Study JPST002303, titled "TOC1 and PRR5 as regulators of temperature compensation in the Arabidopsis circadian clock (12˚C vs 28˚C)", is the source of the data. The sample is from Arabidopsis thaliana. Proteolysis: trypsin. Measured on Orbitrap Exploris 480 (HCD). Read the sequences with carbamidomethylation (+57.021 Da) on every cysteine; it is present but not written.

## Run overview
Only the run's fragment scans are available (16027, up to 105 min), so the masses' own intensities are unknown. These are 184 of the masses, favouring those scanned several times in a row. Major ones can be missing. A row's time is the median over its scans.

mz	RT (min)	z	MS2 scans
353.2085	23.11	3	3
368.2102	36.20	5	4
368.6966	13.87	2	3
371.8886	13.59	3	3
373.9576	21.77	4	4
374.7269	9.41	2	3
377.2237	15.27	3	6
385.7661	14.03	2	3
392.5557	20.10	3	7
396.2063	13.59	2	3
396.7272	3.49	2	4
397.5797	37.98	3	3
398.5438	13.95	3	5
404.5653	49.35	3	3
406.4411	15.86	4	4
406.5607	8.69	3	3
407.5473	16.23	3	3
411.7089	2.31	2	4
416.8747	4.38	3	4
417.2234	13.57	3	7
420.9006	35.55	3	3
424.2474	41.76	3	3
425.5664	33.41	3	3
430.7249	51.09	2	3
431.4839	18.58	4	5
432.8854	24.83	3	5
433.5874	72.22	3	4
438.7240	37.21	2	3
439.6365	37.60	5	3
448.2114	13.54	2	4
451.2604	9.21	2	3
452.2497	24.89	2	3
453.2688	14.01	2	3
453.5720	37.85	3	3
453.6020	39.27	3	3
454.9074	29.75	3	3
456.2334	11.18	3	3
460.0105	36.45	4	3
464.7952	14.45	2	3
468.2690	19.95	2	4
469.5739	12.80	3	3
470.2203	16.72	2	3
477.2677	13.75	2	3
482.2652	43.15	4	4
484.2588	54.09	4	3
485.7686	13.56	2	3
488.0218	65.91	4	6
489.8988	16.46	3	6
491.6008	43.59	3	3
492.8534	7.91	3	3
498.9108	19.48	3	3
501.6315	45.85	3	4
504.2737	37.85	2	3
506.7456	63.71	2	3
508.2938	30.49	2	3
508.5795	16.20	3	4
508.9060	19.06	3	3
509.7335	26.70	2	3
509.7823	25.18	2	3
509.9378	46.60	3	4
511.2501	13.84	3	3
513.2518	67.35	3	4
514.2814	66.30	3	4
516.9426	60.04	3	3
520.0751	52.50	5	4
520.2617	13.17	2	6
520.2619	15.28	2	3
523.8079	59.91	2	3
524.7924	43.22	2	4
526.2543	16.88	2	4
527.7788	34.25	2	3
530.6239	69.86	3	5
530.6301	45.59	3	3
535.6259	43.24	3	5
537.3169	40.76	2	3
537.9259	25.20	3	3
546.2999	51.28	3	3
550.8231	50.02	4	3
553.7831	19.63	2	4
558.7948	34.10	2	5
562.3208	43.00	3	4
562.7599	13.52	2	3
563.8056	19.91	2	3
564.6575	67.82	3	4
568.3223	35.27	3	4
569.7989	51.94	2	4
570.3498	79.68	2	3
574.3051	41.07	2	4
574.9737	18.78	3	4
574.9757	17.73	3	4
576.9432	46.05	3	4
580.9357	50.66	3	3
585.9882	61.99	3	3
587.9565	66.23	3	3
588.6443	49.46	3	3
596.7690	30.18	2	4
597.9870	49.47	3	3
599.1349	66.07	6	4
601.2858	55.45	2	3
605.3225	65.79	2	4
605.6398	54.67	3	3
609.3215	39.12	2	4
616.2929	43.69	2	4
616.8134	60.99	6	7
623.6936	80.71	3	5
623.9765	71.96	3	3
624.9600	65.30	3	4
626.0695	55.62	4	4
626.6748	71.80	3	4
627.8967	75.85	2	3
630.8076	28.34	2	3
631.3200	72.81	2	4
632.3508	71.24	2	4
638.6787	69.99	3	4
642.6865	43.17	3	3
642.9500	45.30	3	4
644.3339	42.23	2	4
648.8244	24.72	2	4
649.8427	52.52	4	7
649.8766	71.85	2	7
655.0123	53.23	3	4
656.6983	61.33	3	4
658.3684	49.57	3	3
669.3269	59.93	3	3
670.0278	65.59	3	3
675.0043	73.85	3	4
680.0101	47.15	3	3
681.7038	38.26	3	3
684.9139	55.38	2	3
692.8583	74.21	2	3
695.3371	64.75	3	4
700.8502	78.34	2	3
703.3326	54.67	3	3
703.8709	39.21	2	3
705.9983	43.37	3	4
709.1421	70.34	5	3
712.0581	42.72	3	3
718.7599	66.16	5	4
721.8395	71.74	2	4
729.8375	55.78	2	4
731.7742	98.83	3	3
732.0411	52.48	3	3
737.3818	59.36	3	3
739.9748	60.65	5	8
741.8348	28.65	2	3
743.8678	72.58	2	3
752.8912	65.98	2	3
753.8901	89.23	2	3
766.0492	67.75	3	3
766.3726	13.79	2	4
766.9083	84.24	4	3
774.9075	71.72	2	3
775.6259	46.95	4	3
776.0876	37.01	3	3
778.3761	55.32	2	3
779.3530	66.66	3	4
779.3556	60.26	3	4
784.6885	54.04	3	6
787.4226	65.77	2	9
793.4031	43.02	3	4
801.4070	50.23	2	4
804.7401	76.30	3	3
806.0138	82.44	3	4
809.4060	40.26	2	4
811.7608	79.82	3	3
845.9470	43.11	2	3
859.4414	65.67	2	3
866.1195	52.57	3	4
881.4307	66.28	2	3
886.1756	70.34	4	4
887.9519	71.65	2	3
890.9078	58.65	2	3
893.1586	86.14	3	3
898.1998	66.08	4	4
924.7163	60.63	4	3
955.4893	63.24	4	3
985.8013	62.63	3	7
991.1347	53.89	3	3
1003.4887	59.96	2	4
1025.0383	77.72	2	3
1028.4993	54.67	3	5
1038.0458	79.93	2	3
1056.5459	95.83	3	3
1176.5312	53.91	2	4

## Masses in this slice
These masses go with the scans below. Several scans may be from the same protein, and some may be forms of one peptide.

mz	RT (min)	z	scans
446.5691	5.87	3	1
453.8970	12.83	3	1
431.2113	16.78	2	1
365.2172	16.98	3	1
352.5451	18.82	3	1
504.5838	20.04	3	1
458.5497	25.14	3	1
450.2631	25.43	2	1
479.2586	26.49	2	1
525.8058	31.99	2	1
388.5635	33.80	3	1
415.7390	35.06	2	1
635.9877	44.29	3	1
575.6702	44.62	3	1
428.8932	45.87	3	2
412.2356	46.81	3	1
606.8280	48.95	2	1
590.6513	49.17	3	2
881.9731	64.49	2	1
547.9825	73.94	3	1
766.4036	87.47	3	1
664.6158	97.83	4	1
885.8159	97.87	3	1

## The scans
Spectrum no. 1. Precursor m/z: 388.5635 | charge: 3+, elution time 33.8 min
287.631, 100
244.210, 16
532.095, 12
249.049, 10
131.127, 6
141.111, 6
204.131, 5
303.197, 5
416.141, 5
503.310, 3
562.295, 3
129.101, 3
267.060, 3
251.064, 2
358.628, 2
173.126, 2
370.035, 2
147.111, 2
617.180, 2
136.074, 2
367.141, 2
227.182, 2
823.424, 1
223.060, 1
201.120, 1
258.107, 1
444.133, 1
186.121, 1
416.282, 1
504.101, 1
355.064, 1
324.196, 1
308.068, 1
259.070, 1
Peptide: NKYVGVSLVGK [highly likely]
Protein: D-3-phosphoglycerate dehydrogenase 1, chloroplastic (PGDH1, O49485) (or a close relative)
Annotation:
147.111,y1 +K
204.131,y2 +G
303.197,y3 +V
416.282,y4 +L
503.310,y5 +S
562.295,b5
129.101,y1-H2O
186.121,y2-H2O
136.074,imm. Y

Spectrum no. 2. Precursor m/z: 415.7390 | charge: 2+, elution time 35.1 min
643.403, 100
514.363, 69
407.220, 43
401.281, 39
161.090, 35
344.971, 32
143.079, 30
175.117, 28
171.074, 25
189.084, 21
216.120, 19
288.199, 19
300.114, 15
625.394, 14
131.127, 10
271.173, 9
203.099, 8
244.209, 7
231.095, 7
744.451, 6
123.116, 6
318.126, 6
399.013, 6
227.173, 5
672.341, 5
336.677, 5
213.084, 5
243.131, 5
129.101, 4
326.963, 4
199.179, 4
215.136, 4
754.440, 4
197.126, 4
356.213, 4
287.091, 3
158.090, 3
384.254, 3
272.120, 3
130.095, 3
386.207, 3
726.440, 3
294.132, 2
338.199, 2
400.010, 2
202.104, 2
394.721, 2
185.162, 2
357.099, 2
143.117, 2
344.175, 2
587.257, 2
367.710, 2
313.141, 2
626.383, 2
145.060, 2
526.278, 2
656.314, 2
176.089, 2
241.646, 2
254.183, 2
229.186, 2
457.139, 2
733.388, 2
Peptide: unknown

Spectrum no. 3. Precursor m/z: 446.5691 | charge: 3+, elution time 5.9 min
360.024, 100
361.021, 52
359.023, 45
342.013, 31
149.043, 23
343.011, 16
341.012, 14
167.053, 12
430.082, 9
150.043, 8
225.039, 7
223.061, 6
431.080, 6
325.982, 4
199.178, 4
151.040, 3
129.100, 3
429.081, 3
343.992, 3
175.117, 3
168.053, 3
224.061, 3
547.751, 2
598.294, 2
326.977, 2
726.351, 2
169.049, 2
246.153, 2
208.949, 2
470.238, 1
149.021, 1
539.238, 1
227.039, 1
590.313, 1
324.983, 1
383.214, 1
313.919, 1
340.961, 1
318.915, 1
Peptide: LLQEQQQSHAR [highly likely]
Protein: GYF domain-containing protein (At1g27430, F4HSW8)
Annotation:
175.117,y1 +R
246.153,y2 +A
383.214,y3 +H
470.238,y4 +S
598.294,y5 +Q
726.351,y6 +Q
547.751,y9-NH3++
199.178,a2

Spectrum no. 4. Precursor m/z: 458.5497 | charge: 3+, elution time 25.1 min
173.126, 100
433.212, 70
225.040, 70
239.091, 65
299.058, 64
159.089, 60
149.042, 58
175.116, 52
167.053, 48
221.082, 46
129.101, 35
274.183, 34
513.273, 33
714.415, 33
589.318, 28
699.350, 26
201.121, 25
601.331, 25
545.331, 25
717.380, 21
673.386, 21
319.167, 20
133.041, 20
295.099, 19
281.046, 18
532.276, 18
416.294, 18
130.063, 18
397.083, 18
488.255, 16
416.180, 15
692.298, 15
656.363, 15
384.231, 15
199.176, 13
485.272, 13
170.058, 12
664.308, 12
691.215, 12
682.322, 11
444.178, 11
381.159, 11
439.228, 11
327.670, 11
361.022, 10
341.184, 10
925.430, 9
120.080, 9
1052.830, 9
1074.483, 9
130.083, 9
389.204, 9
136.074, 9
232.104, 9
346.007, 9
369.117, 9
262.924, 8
Peptide: WGHTLSCVNGSR [almost certain]
Protein: Adagio protein 2 (ADO2, Q8W420)
Annotation:
175.116,y1 +R
319.167,y3 +GS
433.212,y4 +N
532.276,y5 +V
692.298,y6 +C
381.159,b3 +WGH
682.322,b6 +TLS
416.180,y4-NH3
664.308,b6-H2O
133.041,imm. C(cam)
159.089,imm. W

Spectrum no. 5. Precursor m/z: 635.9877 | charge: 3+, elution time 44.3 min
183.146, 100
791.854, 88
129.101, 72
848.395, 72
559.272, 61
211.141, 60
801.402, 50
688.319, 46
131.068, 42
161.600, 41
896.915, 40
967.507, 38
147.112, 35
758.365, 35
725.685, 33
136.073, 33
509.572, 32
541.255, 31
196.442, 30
Peptide: IPLGESHFSHLEPTEGR [highly likely]
Protein: GYF domain-containing protein (At1g27430, F4HSW8)
Annotation:
559.272,y5
688.319,y6 +E
801.402,y7 +L
791.854,y14++
848.395,y15++ +L
896.915,y16++ +P
211.141,b2 +IP
183.146,a2

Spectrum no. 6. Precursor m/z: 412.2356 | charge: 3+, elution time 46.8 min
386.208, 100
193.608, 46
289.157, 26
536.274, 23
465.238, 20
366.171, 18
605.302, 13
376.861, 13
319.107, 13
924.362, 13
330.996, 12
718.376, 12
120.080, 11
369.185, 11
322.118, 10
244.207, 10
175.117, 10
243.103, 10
Peptide: LDHVAISLPGGR [almost certain]
Protein: Adagio protein 2 (ADO2, Q8W420)
Annotation:
175.117,y1 +R
289.157,y3 +GG
386.208,y4 +P
193.608,y4++
366.171,b3 +LDH
465.238,b4 +V
536.274,b5 +A
369.185,y4-NH3
718.376,b7-H2O

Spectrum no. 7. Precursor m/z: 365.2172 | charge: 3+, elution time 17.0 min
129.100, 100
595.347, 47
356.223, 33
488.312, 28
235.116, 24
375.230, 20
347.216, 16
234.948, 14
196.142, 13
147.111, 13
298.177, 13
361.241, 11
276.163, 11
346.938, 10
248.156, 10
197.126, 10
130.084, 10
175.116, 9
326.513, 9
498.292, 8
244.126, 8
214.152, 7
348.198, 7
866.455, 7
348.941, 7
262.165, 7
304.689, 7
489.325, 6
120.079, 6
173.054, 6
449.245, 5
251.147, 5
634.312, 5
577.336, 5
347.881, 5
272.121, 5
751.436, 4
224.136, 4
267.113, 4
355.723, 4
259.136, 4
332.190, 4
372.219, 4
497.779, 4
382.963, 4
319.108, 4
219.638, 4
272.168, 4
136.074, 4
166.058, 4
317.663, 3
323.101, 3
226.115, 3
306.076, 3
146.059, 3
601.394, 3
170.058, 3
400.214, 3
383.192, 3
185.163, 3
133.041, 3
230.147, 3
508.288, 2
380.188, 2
Peptide: VKDGVPHLTK [almost certain]
Protein: D-3-phosphoglycerate dehydrogenase 1, chloroplastic (PGDH1, O49485)
Annotation:
147.111,y1 +K
248.156,y2 +T
361.241,y3 +L
498.292,y4 +H
595.347,y5 +P
298.177,y5++
751.436,y7 +GV
866.455,y8 +D
497.779,y9++ +K
332.190,y9+++
400.214,b4
129.100,y1-H2O
130.084,y1-NH3
230.147,y2-H2O
577.336,y5-H2O
383.192,b4-NH3
372.219,a4
272.121,int(DGV)
348.198,int(PHL)
449.245,int(PHLT)

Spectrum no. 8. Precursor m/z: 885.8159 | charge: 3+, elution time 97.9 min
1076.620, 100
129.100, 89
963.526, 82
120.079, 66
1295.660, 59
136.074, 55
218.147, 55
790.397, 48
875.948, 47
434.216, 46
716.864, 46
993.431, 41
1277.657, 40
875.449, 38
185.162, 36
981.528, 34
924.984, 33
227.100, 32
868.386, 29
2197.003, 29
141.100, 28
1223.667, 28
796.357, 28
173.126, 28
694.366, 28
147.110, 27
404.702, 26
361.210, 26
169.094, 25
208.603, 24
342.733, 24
Peptide: LVPIREEDEITHFIGVLLFTDAK [highly likely]
Protein: Adagio protein 2 (ADO2, Q8W420)
Annotation:
147.110,y1 +K
218.147,y2 +A
434.216,y4 +TD
694.366,y6 +LF
963.526,y9 +GVL
1076.620,y10 +I
1295.660,b11
716.864,b12++ +H
790.397,b13++ +F
875.449,b15++ +IG
924.984,b16++ +V
981.528,b17++ +L
129.100,y1-H2O
1277.657,b11-H2O
185.162,a2
120.079,imm. F
875.948,b15++ M+1

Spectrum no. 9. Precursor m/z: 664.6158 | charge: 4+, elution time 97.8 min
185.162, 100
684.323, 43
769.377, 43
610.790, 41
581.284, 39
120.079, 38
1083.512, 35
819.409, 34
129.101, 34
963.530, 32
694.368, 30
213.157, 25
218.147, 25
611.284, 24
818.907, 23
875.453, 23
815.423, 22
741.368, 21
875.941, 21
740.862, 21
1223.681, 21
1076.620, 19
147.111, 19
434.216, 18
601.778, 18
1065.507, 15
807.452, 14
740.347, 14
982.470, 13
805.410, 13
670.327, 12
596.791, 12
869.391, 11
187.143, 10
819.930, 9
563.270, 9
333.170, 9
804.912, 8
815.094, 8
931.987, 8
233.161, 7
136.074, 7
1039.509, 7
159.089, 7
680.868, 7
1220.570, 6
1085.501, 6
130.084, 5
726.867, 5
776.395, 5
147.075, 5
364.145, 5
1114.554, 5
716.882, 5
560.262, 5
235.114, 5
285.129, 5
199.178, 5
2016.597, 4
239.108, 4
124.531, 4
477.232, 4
The same neutral mass as scan 8, at another charge and at about the same time. Recurring here: that scan's b15++, y1, y2, y4, y6, y9 and y10.
Peptide: LVPIREEDEITHFIGVLLFTDAK [highly likely]
Protein: Adagio protein 2 (ADO2, Q8W420)
Annotation:
147.111,y1 +K
218.147,y2 +A
333.170,y3 +D
434.216,y4 +T
581.284,y5 +F
694.368,y6 +L
807.452,y7 +L
963.530,y9 +GV
1076.620,y10 +I
1223.681,y11 +F
680.868,y12++ +H
815.094,y21+++
213.157,b2 +LV
875.453,b15++
129.101,y1-H2O
130.084,y1-NH3
563.270,y5-H2O
185.162,a2
364.145,int(FTD)
740.347,int(PIREED)
120.079,imm. F
815.423,y21+++ M+1

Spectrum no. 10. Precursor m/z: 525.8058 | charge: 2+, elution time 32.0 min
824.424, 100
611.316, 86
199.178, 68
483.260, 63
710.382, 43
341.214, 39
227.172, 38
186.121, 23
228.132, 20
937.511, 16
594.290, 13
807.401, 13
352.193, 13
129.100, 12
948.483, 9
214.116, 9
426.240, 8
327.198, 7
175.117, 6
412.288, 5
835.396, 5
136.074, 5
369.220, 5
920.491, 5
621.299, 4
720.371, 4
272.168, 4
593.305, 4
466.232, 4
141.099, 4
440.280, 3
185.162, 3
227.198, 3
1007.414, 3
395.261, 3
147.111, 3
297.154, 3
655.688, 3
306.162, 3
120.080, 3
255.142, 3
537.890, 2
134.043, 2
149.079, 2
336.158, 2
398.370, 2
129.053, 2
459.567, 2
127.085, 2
Peptide: ILNVQGGPPR [almost certain]
Protein: Adagio protein 2 (ADO2, Q8W420)
Annotation:
175.117,y1 +R
272.168,y2 +P
369.220,y3 +P
426.240,y4 +G
483.260,y5 +G
611.316,y6 +Q
306.162,y6++
710.382,y7 +V
824.424,y8 +N
937.511,y9 +L
227.172,b2 +IL
341.214,b3 +N
440.280,b4 +V
255.142,y2-NH3
352.193,y3-NH3
466.232,y5-NH3
594.290,y6-NH3
807.401,y8-NH3
920.491,y9-NH3
199.178,a2
412.288,a4
186.121,int(NV-CO)
214.116,int(NV)
228.132,int(LN)
327.198,int(LNV)

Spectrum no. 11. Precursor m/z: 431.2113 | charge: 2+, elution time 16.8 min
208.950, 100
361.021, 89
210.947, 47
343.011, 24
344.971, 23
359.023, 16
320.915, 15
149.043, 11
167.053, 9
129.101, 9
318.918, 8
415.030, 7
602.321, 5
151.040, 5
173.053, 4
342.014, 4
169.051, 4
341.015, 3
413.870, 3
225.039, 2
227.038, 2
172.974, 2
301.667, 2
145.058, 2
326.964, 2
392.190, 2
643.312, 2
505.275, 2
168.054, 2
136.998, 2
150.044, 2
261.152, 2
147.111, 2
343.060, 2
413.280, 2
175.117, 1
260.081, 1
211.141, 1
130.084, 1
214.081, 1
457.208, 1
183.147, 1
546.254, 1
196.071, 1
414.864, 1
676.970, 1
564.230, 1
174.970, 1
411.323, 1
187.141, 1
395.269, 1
Peptide: DGSPLMNK [highly likely]
Protein: Adagio protein 2 (ADO2, Q8W420)
Annotation:
147.111,y1 +K
261.152,y2 +N
392.190,y3 +M
505.275,y4 +L
602.321,y5 +P
301.667,y5++
173.053,b2 +DG
260.081,b3 +S
129.101,y1-H2O
130.084,y1-NH3
145.058,a2

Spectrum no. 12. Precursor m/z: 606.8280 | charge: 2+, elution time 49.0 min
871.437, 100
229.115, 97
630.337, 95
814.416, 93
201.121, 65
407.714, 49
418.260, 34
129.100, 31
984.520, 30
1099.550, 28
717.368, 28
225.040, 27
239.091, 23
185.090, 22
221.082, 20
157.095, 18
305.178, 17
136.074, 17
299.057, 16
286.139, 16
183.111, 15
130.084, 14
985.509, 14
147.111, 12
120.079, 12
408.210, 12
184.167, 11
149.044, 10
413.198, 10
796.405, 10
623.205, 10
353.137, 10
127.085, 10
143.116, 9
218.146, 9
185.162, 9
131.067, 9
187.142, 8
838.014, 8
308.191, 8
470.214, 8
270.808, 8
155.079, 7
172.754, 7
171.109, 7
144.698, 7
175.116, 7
Peptide: IDLGPSPDLSAK [almost certain]
Protein: Adagio protein 2 (ADO2, Q8W420)
Annotation:
147.111,y1 +K
218.146,y2 +A
305.178,y3 +S
418.260,y4 +L
630.337,y6 +PD
717.368,y7 +S
814.416,y8 +P
407.714,y8++
871.437,y9 +G
984.520,y10 +L
1099.550,y11 +D
229.115,b2 +ID
129.100,y1-H2O
130.084,y1-NH3
796.405,y8-H2O
201.121,a2
127.085,int(GP-CO)
143.116,int(LG-CO)
155.079,int(GP)
157.095,int(PS-CO)
171.109,int(LG)
185.090,int(PS)
413.198,int(SPDL)

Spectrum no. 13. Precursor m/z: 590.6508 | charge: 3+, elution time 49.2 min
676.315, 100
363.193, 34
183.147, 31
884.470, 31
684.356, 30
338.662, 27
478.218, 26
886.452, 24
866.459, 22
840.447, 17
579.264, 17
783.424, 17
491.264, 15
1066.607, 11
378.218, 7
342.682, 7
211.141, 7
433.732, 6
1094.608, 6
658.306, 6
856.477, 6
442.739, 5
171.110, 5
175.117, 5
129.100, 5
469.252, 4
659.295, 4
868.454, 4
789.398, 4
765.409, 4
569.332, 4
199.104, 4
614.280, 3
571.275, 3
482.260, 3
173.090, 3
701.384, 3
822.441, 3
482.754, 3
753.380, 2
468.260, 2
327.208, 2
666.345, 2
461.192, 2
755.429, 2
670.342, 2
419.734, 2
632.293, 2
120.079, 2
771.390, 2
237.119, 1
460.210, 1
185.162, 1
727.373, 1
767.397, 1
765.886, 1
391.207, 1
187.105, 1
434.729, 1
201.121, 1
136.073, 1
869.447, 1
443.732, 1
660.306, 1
Peptide: IGRIEDVTPIPTDSTR [almost certain]
Protein: Small ribosomal subunit protein uS11z (RPS14A, Q9SIH0) (or a close relative)
Annotation:
175.117,y1 +R
363.193,y3 +ST
478.218,y4 +D
579.264,y5 +T
676.315,y6 +P
338.662,y6++
789.398,y7 +I
886.452,y8 +P
443.732,y8++
171.110,b2 +IG
327.208,b3 +R
569.332,b5 +IE
684.356,b6 +D
342.682,b6++
783.424,b7 +V
884.470,b8 +T
442.739,b8++
491.264,b9++ +P
1094.608,b10 +I
460.210,y4-H2O
461.192,y4-NH3
658.306,y6-H2O
659.295,y6-NH3
771.390,y7-H2O
666.345,b6-H2O
765.409,b7-H2O
866.459,b8-H2O
433.732,b8-H2O++
482.260,b9-H2O++
482.754,b9-NH3++
755.429,a7
856.477,a8
1066.607,a10
183.147,int(PI-CO)
199.104,int(TP)
201.121,int(VT)
211.141,int(PI)

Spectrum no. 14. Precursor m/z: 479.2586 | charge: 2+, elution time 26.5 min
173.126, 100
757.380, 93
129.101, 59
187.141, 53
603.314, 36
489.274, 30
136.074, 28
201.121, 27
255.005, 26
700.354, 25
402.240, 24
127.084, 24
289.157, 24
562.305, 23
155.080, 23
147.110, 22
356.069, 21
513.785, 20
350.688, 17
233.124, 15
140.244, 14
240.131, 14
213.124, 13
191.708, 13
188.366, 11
Peptide: SLGPNSLGGR [almost certain]
Protein: Protein SIEVE ELEMENT OCCLUSION A (SEOA, Q93XX2)
Annotation:
289.157,y3 +GGR
402.240,y4 +L
489.274,y5 +S
603.314,y6 +N
700.354,y7 +P
350.688,y7++
757.380,y8 +G
201.121,b2 +SL
240.131,b3-H2O
173.126,a2
127.084,int(GP-CO)
155.080,int(GP)

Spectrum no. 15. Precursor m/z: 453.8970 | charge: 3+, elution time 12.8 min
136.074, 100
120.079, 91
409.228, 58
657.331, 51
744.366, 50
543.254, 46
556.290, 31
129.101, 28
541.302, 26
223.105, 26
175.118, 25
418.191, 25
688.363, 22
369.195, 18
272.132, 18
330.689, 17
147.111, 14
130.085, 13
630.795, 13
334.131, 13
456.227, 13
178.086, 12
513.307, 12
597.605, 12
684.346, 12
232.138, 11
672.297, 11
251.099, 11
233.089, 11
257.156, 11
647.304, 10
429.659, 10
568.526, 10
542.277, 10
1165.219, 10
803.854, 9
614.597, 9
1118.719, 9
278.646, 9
Peptide: VGREVFESSHGR [almost certain]
Protein: D-3-phosphoglycerate dehydrogenase 1, chloroplastic (PGDH1, O49485)
Annotation:
175.118,y1 +R
232.138,y2 +G
369.195,y3 +H
456.227,y4 +S
543.254,y5 +S
272.132,y5++
672.297,y6 +E
630.795,y11++
541.302,b5
688.363,b6 +F
129.101,a2
513.307,a5
120.079,imm. F

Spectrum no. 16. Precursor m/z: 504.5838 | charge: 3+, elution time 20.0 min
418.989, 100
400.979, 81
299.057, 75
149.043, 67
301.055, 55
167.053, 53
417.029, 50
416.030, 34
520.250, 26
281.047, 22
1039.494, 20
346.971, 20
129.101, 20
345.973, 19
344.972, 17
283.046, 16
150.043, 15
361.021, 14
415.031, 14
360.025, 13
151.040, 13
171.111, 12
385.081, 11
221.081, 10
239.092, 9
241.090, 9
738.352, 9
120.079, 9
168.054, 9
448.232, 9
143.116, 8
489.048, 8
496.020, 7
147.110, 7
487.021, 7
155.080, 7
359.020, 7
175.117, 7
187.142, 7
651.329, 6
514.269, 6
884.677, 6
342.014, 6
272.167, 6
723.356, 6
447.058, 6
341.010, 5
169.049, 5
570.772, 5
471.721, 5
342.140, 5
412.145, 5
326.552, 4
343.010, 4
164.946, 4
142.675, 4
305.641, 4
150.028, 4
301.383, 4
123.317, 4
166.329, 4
Peptide: LGNSTPGFSHQNPR [highly likely]
Protein: GYF domain-containing protein (At1g27430, F4HSW8)
Annotation:
175.117,y1 +R
272.167,y2 +P
514.269,y4 +QN
651.329,y5 +H
738.352,y6 +S
471.721,y8++ +GF
1039.494,y9 +P
520.250,y9++
570.772,y10++ +T
171.111,b2 +LG
143.116,a2
120.079,imm. F

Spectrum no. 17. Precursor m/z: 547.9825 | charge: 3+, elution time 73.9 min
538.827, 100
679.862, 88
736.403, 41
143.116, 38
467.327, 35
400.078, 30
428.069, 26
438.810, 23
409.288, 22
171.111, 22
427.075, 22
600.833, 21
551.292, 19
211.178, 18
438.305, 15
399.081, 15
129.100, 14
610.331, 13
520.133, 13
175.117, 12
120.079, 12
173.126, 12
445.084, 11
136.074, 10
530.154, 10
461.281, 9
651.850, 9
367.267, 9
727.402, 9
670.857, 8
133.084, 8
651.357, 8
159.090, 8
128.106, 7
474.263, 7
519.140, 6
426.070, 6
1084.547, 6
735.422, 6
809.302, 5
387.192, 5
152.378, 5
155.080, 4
Peptide: GLLGTVGTIAREEGLR [highly likely]
Protein: Mitochondrial uncoupling protein 1 (PUMP1, O81845)
Annotation:
175.117,y1 +R
474.263,y4 +EGL
600.833,y11++
651.357,y12++ +T
679.862,y13++ +G
736.403,y14++ +L
171.111,b2 +GL
670.857,y13-H2O++
727.402,y14-H2O++
143.116,a2

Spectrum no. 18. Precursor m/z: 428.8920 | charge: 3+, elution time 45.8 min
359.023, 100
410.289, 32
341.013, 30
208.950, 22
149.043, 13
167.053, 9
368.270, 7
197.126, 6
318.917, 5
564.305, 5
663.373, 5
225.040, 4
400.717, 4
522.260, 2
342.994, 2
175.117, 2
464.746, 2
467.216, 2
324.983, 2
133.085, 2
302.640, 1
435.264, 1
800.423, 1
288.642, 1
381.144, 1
Peptide: QLDGAHVEFLR [highly likely]
Protein: Phospho-2-dehydro-3-deoxyheptonate aldolase 1, chloroplastic (DHS1, P29976) (or a close relative)
Annotation:
175.117,y1 +R
435.264,y3 +FL
564.305,y4 +E
663.373,y5 +V
800.423,y6 +H
400.717,y6++
464.746,y8++ +GA
522.260,y9++ +D
467.216,b5-H2O
302.640,b6-H2O++

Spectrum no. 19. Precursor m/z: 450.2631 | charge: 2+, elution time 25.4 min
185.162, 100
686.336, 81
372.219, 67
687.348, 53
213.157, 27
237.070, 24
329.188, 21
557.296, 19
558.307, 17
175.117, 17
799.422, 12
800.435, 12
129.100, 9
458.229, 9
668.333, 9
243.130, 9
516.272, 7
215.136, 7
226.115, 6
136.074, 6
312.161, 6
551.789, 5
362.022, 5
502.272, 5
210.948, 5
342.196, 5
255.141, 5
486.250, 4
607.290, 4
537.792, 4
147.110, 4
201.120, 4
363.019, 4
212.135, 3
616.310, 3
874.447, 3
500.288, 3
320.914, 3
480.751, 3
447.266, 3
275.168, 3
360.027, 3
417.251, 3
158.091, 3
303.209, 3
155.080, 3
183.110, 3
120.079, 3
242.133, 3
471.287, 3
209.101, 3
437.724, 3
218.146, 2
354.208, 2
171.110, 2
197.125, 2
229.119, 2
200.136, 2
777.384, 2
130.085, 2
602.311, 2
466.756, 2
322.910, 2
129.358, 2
Peptide: VLESVPGAK [almost certain]
Protein: Adagio protein 2 (ADO2, Q8W420)
Annotation:
147.110,y1 +K
218.146,y2 +A
275.168,y3 +G
372.219,y4 +P
471.287,y5 +V
558.307,y6 +S
687.348,y7 +E
800.435,y8 +L
213.157,b2 +VL
342.196,b3 +E
129.100,y1-H2O
130.085,y1-NH3
200.136,y2-H2O
201.120,y2-NH3
354.208,y4-H2O
185.162,a2
226.115,int(PGA)

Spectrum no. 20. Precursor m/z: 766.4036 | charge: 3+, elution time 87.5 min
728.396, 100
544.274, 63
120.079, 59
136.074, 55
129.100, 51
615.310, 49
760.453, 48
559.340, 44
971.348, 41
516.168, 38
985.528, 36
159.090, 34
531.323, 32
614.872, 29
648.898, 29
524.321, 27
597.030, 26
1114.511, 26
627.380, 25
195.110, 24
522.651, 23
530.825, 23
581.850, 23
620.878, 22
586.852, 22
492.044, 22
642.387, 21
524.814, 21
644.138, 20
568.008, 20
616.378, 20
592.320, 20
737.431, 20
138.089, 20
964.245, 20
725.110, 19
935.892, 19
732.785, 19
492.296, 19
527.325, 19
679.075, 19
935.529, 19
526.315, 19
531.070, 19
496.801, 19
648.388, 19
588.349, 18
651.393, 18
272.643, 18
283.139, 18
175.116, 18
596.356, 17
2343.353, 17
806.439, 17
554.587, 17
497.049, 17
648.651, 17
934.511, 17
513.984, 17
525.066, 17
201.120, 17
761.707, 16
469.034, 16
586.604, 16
Peptide: TSLDPSEVGDIVVGTVIAPGSQR [highly likely]
Protein: 3-ketoacyl-CoA thiolase 5, peroxisomal (KAT5, Q570C8)
Annotation:
175.116,y1 +R
544.274,y5
272.643,y5++
615.310,y6 +A
728.396,y7 +I
985.528,y10 +GTV
1114.511,b11

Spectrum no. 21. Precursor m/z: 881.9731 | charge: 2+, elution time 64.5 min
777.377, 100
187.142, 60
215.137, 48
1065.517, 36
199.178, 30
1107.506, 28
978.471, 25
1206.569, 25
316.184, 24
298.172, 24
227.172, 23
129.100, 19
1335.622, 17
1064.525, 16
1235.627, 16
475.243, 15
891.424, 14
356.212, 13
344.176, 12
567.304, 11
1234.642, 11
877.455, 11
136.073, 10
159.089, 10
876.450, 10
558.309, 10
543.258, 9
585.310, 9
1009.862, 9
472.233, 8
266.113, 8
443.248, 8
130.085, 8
Peptide: TITLEVKSSDTIDNVK [highly likely]
Protein: Polyubiquitin 8 (UBQ8, Q39256)
Annotation:
475.243,y4
978.471,y9
215.137,b2 +TI
316.184,b3 +T
558.309,b5 +LE
129.100,y1-H2O
130.085,y1-NH3
298.172,b3-H2O
187.142,a2
344.176,int(TLE)
443.248,int(TLEV)
Likely co-fragmented peptide: LLEATGISTVPGSGFGQK/2 at m/z 881.47, with b2 227.172, b3 356.212, y8 777.377, y9 876.450, y11 1064.525

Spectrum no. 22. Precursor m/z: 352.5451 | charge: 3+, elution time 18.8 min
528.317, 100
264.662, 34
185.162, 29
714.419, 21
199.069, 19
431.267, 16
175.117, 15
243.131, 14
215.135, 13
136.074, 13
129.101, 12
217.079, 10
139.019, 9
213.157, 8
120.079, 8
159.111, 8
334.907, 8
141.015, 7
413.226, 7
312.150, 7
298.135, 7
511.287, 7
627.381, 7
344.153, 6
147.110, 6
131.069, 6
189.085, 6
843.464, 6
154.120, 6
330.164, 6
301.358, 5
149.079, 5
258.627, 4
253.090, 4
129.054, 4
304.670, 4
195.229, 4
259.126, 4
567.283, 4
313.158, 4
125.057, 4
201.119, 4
Against scan 19, the neutral mass is about 156.10 Da heavier. Recurring here: scan 19's b2. Moved by the same mass: scan 19's y3 to 431.267 (y4 here), y4 to 528.317 (y5 here), y5 to 627.381 (y6 here), y6 to 714.419 (y7 here), y7 to 843.464 (y8 here).
Peptide: VLESVPGAKR [almost certain]
Protein: Adagio protein 2 (ADO2, Q8W420)
Annotation:
175.117,y1 +R
431.267,y4 +GAK
528.317,y5 +P
264.662,y5++
627.381,y6 +V
714.419,y7 +S
843.464,y8 +E
213.157,b2 +VL
511.287,y5-NH3
413.226,y8-H2O++
185.162,a2
189.085,int(ES-CO)
199.069,int(ES-H2O)
215.135,int(LE-CO)
217.079,int(ES)
243.131,int(LE)
312.150,int(LES-H2O)
330.164,int(LES)

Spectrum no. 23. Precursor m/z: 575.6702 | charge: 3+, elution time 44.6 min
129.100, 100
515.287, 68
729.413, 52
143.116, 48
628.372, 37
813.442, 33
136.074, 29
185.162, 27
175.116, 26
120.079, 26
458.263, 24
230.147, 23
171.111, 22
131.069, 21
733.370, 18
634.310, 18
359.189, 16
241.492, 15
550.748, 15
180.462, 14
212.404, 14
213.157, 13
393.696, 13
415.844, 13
Peptide: TKEPKVDVVTLGPSVR [highly likely]
Protein: Small ribosomal subunit protein uS11z (RPS14A, Q9SIH0)
Annotation:
175.116,y1 +R
458.263,y4 +PSV
515.287,y5 +G
628.372,y6 +L
729.413,y7 +T
230.147,b2 +TK
359.189,b3 +E

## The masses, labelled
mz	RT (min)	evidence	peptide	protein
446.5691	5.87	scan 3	LLQEQQQSHAR	GYF domain-containing protein (F4HSW8)
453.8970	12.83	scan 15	VGREVFESSHGR	PGDH1
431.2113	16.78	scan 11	DGSPLMNK	ADO2
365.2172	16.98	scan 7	VKDGVPHLTK	PGDH1
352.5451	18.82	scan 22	VLESVPGAKR	ADO2
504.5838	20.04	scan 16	LGNSTPGFSHQNPR	GYF domain-containing protein (F4HSW8)
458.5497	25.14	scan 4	WGHTLSCVNGSR	ADO2
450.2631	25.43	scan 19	VLESVPGAK	ADO2
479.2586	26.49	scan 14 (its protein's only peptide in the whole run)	SLGPNSLGGR	SEOA (rests on one peptide)
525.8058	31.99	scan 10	ILNVQGGPPR	ADO2
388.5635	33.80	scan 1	NKYVGVSLVGK	PGDH1 (or a close relative)
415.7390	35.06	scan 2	unassigned	-
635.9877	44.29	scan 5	IPLGESHFSHLEPTEGR	GYF domain-containing protein (F4HSW8)
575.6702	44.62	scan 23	TKEPKVDVVTLGPSVR	RPS14A
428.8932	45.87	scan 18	QLDGAHVEFLR	DHS1 (or a close relative)
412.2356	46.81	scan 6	LDHVAISLPGGR	ADO2
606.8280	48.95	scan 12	IDLGPSPDLSAK	ADO2
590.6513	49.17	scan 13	IGRIEDVTPIPTDSTR	RPS14A (or a close relative)
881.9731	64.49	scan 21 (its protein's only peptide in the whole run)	TITLEVKSSDTIDNVK	UBQ8 (rests on one peptide)
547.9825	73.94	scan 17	GLLGTVGTIAREEGLR	PUMP1
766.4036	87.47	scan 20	TSLDPSEVGDIVVGTVIAPGSQR	KAT5
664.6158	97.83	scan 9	LVPIREEDEITHFIGVLLFTDAK	ADO2
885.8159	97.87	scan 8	LVPIREEDEITHFIGVLLFTDAK	ADO2

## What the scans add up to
- Scans 1, 7 and 15: 3 peptides of D-3-phosphoglycerate dehydrogenase 1, chloroplastic (PGDH1, O49485). These scans cover residues 113-124, 191-201 and 508-517 of its 603 residues. 1 of the peptides could also come from a close relative.
- Scans 3, 5 and 16: 3 peptides of GYF domain-containing protein (At1g27430, F4HSW8). These scans cover residues 827-837 and 1087-1117 of its 1492 residues.
- Scans 4, 6, 8, 9, 10, 11, 12, 19 and 22: 8 peptides of Adagio protein 2 (ADO2, Q8W420). These scans cover residues 127-134, 137-171, 254-263, 347-358, 516-527 and 558-567 of its 611 residues.
- Scans 13 and 23: 2 peptides of Small ribosomal subunit protein uS11z (RPS14A, Q9SIH0). These scans cover residues 6-21 and 125-140 of its 150 residues. 1 of the peptides could also come from a close relative.